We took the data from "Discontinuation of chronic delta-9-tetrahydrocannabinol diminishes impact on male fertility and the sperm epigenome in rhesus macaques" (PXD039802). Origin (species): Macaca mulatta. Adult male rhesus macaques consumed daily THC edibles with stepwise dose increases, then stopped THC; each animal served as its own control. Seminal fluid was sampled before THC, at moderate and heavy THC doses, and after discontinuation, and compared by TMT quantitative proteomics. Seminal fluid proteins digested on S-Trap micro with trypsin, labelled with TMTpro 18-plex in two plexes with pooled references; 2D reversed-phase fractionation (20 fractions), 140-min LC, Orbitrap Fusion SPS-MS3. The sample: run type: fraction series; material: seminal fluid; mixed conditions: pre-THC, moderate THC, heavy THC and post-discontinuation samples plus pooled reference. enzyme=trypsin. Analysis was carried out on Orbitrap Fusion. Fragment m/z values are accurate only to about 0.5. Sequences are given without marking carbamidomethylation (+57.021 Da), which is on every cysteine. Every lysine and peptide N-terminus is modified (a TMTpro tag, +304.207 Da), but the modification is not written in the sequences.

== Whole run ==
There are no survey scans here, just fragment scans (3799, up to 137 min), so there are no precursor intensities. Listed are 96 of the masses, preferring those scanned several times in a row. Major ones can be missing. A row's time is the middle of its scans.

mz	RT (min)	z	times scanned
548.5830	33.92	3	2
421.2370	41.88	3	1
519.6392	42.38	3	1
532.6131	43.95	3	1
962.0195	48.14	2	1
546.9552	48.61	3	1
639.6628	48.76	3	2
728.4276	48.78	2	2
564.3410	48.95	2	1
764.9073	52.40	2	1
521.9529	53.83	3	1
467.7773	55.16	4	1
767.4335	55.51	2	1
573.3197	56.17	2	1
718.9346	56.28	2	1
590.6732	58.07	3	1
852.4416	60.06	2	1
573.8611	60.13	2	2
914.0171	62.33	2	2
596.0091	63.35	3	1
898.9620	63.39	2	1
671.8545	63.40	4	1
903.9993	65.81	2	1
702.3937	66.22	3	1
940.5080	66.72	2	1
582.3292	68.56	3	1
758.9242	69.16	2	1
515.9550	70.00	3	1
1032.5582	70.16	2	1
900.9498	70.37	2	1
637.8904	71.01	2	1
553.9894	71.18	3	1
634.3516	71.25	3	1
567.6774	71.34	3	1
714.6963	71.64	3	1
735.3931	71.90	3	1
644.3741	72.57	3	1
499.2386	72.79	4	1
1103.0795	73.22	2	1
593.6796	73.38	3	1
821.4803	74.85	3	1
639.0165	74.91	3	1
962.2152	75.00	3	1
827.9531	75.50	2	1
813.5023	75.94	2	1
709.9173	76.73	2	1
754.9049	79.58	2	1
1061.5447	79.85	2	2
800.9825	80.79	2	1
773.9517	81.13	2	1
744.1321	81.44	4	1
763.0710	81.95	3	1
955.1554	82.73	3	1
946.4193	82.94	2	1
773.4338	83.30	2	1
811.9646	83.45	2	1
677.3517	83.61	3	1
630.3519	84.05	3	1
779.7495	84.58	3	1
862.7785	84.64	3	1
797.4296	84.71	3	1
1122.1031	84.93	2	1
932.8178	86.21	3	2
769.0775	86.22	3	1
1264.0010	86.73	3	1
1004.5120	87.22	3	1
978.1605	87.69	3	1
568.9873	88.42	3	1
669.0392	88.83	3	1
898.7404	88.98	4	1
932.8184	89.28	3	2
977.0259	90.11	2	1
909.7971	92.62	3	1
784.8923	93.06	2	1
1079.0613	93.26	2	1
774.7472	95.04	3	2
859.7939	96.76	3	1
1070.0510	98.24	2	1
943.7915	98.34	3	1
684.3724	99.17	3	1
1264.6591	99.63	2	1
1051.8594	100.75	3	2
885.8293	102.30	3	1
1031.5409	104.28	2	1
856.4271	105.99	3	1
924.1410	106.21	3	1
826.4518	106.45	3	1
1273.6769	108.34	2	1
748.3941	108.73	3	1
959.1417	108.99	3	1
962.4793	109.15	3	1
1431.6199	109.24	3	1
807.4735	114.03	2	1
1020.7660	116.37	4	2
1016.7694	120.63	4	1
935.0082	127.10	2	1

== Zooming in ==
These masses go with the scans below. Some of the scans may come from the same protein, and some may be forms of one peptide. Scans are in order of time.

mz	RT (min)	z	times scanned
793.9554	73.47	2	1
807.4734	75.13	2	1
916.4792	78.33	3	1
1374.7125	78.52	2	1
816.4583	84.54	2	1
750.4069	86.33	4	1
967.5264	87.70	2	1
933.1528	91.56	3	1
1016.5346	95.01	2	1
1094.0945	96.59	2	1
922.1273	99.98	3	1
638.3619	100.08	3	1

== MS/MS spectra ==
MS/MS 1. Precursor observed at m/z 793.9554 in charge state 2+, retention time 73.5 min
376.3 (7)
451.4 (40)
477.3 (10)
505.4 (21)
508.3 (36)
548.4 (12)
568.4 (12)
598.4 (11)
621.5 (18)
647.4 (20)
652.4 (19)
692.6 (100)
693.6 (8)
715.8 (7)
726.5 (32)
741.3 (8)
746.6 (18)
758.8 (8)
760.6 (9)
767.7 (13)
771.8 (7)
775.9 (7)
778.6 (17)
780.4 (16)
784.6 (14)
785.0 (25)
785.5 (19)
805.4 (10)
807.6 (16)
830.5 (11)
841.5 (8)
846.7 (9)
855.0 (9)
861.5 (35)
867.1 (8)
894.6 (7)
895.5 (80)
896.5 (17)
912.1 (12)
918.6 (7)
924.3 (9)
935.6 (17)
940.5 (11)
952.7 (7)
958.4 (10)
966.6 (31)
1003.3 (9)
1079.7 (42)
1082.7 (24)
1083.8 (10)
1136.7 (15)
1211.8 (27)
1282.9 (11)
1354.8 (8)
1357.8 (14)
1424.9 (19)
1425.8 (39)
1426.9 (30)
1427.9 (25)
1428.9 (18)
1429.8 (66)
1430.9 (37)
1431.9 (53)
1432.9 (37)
Fragment assignments:
y1	451.4
y2	508.3
y3	621.5
y4	692.6
y5	807.6
y6	935.6
y7	1082.7
y8	1211.8
b1	376.3
b2	505.4
b3	652.4
b4	780.4
b5	895.5
b6	966.6
b7	1079.7
b8	1136.7
y6-NH3	918.6
a2	477.3
p-H2O²⁺	785.0
y4 isotope	693.6
b5 isotope	896.5
y7 isotope	1083.8
Suggested sequence: AEFQDALGK
Confidence: confident
Protein: Uncharacterized protein (LOC721200, A0A1D5Q2R8)

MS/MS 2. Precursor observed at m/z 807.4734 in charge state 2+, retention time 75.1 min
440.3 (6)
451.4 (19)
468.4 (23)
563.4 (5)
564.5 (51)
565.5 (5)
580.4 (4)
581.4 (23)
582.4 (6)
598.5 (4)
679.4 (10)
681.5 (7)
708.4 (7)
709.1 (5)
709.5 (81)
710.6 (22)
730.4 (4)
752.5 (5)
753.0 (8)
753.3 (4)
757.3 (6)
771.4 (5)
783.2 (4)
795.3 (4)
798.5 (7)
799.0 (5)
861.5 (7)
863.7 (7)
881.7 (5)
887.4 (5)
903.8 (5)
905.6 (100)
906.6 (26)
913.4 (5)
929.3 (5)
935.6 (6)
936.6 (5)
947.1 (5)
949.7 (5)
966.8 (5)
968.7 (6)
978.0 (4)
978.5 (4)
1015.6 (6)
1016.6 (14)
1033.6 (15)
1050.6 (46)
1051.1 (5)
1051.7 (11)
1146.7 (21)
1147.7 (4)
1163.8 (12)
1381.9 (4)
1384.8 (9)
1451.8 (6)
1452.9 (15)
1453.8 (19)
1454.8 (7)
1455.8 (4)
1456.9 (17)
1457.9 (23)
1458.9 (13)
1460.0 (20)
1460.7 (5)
Fragment assignments:
y1	451.4
y2	564.5
y3	679.4
y5	905.6
y6	1033.6
y7	1146.7
b1	468.4
b2	581.4
b3	709.5
b5	935.6
b6	1050.6
b7	1163.8
y6-H2O	1015.6
y6-NH3	1016.6
b2-H2O	563.4
a1	440.3
a3	681.5
p-H2O²⁺	798.5
y2 isotope	565.5
b2 isotope	582.4
b3 isotope	710.6
y5 isotope	906.6
y7 isotope	1147.7
Suggested sequence: YLQPEDLK
Confidence: confident
Protein: Peptidase M20 domain containing 1 (PM20D1, A0A5F7ZJ41)

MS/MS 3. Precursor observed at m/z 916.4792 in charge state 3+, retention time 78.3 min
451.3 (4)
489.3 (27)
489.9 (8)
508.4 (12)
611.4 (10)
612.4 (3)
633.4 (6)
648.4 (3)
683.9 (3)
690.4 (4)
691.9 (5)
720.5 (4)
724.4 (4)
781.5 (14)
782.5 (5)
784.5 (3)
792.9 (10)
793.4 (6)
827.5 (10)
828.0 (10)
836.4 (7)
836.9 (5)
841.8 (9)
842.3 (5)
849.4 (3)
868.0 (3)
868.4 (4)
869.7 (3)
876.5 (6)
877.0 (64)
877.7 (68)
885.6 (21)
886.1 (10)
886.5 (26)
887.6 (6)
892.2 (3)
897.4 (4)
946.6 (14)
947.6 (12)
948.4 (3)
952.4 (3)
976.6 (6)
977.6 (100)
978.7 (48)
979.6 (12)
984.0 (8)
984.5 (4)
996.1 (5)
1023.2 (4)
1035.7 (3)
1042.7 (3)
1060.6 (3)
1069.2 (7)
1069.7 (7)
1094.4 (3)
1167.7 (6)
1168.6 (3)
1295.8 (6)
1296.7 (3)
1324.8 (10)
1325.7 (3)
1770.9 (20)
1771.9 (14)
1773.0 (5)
Fragment assignments:
y1	451.3
y2	611.4
y3	724.4
y4	781.5
y6	977.6
y6²⁺	489.3
b3	633.4
b4	720.5
b8	1167.7
b9	1295.8
b10²⁺	691.9
b12²⁺	792.9
b13²⁺	836.4
b14	1770.9
b14²⁺	886.1
b16²⁺	984.0
b18²⁺	1069.2
b13-H2O²⁺	827.5
b14-H2O²⁺	877.0
y2 isotope	612.4
y4 isotope	782.5
y6 isotope	978.7
b8 isotope	1168.6
b9 isotope	1296.7
b14 isotope	1771.9
Suggested sequence: SQISSCSLQSSDSVPVGLCK
Confidence: fairly confident
Protein: Fetuin B (FETUB, F6ZZW1)

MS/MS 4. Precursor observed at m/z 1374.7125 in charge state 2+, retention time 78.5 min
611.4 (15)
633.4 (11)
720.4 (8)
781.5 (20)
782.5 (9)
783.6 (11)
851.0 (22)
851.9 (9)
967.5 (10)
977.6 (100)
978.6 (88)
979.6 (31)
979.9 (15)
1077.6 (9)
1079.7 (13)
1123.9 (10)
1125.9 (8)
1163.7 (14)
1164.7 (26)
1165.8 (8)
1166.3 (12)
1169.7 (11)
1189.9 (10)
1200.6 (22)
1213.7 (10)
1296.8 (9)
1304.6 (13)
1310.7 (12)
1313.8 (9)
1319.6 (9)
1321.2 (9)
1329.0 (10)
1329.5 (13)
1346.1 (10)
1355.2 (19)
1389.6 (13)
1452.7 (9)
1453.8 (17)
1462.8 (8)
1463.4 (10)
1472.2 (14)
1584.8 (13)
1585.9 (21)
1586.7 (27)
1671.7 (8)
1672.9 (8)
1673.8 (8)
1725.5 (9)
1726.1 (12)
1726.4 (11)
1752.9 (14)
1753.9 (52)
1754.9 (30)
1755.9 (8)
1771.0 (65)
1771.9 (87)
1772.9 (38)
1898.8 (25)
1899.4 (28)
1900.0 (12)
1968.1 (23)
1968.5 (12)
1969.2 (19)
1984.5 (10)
Fragment assignments:
y2	611.4
y4	781.5
y6	977.6
y8	1163.7
b3	633.4
b4	720.4
b6	967.5
b12	1584.8
b13	1671.7
b14	1771.0
b14-H2O	1752.9
b14-NH3	1753.9
y11 or b11-NH3	1452.7
y4 isotope	782.5
b14-NH3 isotope	1754.9
b14 isotope	1771.9
Suggested sequence: SQISSCSLQSSDSVPVGLCK selected as M+1
Confidence: fairly confident
Protein: Fetuin B (FETUB, F6ZZW1)

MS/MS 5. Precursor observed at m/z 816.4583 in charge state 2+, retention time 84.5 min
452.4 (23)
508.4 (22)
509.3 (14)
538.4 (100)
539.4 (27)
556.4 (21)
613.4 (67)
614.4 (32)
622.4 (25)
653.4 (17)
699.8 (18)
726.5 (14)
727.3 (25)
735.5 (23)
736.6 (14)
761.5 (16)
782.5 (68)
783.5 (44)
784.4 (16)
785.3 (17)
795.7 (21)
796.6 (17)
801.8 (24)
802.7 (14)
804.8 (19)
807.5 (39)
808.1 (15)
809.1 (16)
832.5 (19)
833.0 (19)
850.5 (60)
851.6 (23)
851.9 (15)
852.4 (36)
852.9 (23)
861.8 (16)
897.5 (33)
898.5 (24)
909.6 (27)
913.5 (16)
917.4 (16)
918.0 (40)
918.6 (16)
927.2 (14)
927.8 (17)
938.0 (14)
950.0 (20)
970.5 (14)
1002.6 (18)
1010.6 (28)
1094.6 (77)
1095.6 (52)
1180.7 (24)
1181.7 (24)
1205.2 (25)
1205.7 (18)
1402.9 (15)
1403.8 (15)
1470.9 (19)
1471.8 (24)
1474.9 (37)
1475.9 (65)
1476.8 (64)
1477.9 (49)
Fragment assignments:
y2	538.4
y3	653.4
y4	782.5
y5	897.5
y6	1010.6
y8	1180.7
b1	452.4
b2	509.3
b3	622.4
b4	735.5
b5	850.5
b7	1094.6
b5-H2O	832.5
p-H2O²⁺	807.5
y2 isotope	539.4
b4 isotope	736.6
y4 isotope	783.5
b5 isotope	851.6
b7 isotope	1095.6
Suggested sequence: FGLLDEDSK
Confidence: confident
Protein: Uncharacterized protein (LOC721200, A0A1D5Q2R8)

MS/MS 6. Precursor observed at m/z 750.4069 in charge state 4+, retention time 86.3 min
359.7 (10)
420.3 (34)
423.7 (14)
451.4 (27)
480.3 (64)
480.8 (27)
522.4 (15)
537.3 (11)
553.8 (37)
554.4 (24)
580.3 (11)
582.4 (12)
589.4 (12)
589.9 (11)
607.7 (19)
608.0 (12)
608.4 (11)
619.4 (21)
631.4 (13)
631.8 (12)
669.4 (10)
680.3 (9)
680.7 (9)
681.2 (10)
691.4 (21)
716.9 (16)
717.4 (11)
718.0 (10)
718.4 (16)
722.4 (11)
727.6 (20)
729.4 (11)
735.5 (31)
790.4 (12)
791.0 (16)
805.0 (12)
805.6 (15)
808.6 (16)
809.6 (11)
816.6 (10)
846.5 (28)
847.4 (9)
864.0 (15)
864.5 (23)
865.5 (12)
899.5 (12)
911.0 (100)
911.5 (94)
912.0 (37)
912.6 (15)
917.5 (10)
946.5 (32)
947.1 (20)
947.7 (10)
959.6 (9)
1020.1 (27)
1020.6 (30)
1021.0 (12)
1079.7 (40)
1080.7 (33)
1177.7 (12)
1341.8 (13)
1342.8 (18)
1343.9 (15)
Fragment assignments: no ion series assigned
Suggested sequence: no confident match

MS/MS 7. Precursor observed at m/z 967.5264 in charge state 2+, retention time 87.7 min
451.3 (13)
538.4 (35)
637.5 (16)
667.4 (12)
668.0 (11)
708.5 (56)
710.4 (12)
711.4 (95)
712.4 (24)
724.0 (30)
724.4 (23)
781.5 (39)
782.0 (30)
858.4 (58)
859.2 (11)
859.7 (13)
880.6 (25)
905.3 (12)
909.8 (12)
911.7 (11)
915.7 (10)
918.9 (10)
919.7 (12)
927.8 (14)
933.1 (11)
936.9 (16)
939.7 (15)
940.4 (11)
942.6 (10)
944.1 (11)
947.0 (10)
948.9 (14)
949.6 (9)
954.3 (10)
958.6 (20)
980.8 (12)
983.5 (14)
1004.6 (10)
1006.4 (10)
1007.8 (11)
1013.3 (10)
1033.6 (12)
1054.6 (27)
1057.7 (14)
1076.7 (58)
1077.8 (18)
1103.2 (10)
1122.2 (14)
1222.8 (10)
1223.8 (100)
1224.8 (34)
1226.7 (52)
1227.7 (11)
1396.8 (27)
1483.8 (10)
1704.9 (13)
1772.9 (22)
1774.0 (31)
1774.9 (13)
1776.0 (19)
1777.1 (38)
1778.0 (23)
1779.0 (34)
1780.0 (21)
Fragment assignments:
y1	451.3
y2	538.4
y3	637.5
y4	708.5
y6	880.6
y8	1076.7
y9	1223.8
b4	711.4
b5	858.4
b7	1054.6
b9	1226.7
b11	1396.8
b12	1483.8
p-H2O²⁺	958.6
b4 isotope	712.4
y8 isotope	1077.8
y9 isotope	1224.8
b9 isotope	1227.7
Suggested sequence: GSFDFPVGDAVSK
Confidence: confident
Protein: Uncharacterized protein (LOC721200, A0A1D5Q2R8)

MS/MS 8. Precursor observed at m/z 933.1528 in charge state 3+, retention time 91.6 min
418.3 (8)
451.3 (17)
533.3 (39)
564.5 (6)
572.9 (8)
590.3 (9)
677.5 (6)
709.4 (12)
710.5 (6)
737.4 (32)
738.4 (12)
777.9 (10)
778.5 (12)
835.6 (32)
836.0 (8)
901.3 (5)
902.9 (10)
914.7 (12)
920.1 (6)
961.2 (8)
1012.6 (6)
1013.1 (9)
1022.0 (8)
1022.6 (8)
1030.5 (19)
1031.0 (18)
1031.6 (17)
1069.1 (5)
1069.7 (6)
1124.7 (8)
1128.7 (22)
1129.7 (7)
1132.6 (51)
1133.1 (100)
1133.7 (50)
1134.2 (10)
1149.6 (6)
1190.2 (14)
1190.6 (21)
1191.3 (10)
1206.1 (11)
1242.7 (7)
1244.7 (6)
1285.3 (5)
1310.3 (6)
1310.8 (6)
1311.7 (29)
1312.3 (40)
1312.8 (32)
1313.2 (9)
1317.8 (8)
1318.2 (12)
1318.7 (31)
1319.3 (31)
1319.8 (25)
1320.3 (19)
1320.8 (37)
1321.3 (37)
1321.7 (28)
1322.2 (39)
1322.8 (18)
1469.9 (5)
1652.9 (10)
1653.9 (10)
Fragment assignments: no ion series assigned
Suggested sequence: no peptide assigned

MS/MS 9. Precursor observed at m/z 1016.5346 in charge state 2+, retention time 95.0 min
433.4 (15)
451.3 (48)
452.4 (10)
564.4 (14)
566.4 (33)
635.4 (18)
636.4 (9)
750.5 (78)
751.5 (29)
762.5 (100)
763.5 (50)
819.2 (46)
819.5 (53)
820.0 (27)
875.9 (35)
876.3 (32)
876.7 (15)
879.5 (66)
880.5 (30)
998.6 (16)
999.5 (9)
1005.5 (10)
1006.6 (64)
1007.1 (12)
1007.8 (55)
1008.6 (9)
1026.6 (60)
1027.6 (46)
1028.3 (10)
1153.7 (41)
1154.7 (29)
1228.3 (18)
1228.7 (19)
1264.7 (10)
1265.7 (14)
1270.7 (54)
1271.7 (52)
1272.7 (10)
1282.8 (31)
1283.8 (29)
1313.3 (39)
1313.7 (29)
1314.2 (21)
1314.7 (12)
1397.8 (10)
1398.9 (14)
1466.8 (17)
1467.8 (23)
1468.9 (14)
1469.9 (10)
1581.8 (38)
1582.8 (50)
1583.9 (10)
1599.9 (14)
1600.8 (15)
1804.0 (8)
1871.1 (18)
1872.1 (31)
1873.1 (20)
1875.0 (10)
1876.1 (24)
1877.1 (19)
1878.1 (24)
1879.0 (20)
Fragment assignments:
y1	451.3
y2	566.4
y4	762.5
y6	1006.6
y7	1153.7
y8	1282.8
y9	1397.8
y10	1468.9
y11	1599.9
b1	433.4
b2	564.4
b3	635.4
b4	750.5
b5	879.5
b6	1026.6
b8	1270.7
b10	1466.8
b11	1581.8
y8-H2O	1264.7
y8-NH3	1265.7
y11-NH3	1582.8
a6	998.6
y1 isotope	452.4
b3 isotope	636.4
b4 isotope	751.5
y4 isotope	763.5
b5 isotope	880.5
b6 isotope	1027.6
y7 isotope	1154.7
b8 isotope	1271.7
y8 isotope	1283.8
y10 isotope	1469.9
y11-NH3 isotope	1583.9
y11 isotope	1600.8
Suggested sequence: QMADEFPFPVDK
Confidence: confident
Protein: Peptidase M20 domain containing 1 (PM20D1, A0A5F7ZJ41)

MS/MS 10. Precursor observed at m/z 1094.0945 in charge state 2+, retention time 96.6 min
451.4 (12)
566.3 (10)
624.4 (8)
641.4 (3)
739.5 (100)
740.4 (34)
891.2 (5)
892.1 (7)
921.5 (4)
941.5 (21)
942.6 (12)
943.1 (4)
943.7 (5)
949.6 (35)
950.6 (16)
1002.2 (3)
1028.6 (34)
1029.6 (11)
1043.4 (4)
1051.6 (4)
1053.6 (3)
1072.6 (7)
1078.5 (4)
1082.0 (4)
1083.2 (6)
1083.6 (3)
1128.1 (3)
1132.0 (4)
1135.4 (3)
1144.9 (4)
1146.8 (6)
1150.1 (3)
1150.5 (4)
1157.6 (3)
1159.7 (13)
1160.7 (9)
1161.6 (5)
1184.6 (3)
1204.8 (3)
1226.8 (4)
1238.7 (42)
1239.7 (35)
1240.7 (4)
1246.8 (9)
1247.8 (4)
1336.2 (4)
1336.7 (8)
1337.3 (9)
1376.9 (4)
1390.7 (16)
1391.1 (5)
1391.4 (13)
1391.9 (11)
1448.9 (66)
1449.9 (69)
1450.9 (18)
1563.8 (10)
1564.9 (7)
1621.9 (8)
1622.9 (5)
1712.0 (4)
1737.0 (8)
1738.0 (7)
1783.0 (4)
Fragment assignments:
y1	451.4
y2	566.3
y5	941.5
y6	1028.6
y8	1238.7
y10	1448.9
y11	1563.8
b3	624.4
b4	739.5
b6	949.6
b8	1159.7
b9	1246.8
b12	1621.9
b13	1737.0
a6	921.5
b4 isotope	740.4
y5 isotope	942.6
b6 isotope	950.6
y6 isotope	1029.6
b8 isotope	1160.7
y8 isotope	1239.7
b9 isotope	1247.8
y10 isotope	1449.9
y11 isotope	1564.9
b12 isotope	1622.9
b13 isotope	1738.0
Suggested sequence: TAFDPLPISPYDDK
Confidence: confident
Protein: Peptidase M20 domain containing 1 (PM20D1, A0A5F7ZJ41)

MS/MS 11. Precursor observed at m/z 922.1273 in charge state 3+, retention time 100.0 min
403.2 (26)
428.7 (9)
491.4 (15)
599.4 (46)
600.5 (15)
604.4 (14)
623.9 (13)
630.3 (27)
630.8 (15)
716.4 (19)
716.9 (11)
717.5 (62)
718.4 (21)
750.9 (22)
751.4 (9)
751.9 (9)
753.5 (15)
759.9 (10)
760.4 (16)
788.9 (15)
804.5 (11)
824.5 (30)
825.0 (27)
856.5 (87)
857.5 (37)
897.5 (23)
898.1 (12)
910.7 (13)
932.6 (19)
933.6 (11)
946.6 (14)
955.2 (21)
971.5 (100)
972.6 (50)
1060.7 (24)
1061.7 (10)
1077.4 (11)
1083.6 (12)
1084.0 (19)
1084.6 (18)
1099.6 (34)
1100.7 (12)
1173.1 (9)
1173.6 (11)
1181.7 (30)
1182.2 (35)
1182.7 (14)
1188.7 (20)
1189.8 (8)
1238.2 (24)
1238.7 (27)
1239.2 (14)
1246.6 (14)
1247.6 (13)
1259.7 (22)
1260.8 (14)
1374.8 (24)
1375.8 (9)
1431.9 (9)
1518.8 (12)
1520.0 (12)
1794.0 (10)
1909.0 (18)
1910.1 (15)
Fragment assignments:
y3	403.2
y5	599.4
y7	856.5
y7²⁺	428.7
y8	971.5
y9	1099.6
y10	1246.6
y10²⁺	623.9
y13²⁺	753.5
y14²⁺	788.9
b1	491.4
b2	604.4
b3	717.5
b4	804.5
b5	932.6
b6	1060.7
b7	1188.7
b8	1259.7
b9	1374.8
b10	1431.9
b10²⁺	716.4
b11	1518.8
b11²⁺	760.4
b13	1794.0
b13²⁺	897.5
b14	1909.0
b14²⁺	955.2
b16²⁺	1083.6
b18²⁺	1181.7
b19²⁺	1238.2
b11-H2O²⁺	750.9
b12-H2O²⁺	824.5
y5 isotope	600.5
b3 isotope	718.4
y7 isotope	857.5
b5 isotope	933.6
y8 isotope	972.6
b6 isotope	1061.7
y9 isotope	1100.7
b7 isotope	1189.8
y10 isotope	1247.6
b8 isotope	1260.8
b9 isotope	1375.8
b11 isotope	1520.0
b14 isotope	1910.1
Suggested sequence: WLLSQQQADGSFQDPCPVLDR
Confidence: confident
Protein: Uncharacterized protein (LOC721200, A0A1D5Q2R8)

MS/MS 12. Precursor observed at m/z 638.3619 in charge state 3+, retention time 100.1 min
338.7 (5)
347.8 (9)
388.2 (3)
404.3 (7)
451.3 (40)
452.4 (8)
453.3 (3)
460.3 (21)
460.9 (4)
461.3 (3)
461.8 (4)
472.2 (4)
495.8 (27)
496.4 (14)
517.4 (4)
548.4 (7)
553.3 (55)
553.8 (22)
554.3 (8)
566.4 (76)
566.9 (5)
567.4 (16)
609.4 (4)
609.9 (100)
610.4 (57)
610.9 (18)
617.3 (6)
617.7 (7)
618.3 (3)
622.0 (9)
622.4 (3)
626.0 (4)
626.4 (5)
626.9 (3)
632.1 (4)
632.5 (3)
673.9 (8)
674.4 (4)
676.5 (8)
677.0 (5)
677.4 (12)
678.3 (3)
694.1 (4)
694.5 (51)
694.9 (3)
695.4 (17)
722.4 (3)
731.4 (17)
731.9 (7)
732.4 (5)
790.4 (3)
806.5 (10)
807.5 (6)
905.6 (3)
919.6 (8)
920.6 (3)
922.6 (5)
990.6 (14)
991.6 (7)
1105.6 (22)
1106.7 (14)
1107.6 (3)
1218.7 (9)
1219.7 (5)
Fragment assignments: no ion series assigned
Suggested sequence: unknown

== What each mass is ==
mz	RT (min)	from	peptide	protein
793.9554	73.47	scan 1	AEFQDALGK	Uncharacterized protein (A0A1D5Q2R8)
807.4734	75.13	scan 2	YLQPEDLK	PM20D1
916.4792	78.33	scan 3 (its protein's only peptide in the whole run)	SQISSCSLQSSDSVPVGLCK	FETUB (rests on one peptide)
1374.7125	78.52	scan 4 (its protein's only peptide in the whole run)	SQISSCSLQSSDSVPVGLCK selected as M+1	FETUB (rests on one peptide)
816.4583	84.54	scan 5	FGLLDEDSK	Uncharacterized protein (A0A1D5Q2R8)
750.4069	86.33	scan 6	unknown	-
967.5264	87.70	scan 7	GSFDFPVGDAVSK	Uncharacterized protein (A0A1D5Q2R8)
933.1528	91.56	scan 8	unknown	-
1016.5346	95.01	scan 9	QMADEFPFPVDK	PM20D1
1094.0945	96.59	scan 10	TAFDPLPISPYDDK	PM20D1
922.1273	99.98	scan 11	WLLSQQQADGSFQDPCPVLDR	Uncharacterized protein (A0A1D5Q2R8)
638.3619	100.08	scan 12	unknown	-

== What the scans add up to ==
- Scans 1, 5, 7 and 11: 4 peptides of Uncharacterized protein (LOC721200, A0A1D5Q2R8). These scans cover residues 283-291, 316-324, 916-928 and 1105-1125 of its 1743 residues.
- Scans 2, 9 and 10: 3 peptides of Peptidase M20 domain containing 1 (PM20D1, A0A5F7ZJ41). These scans cover residues 297-308, 392-405 and 454-461 of its 528 residues.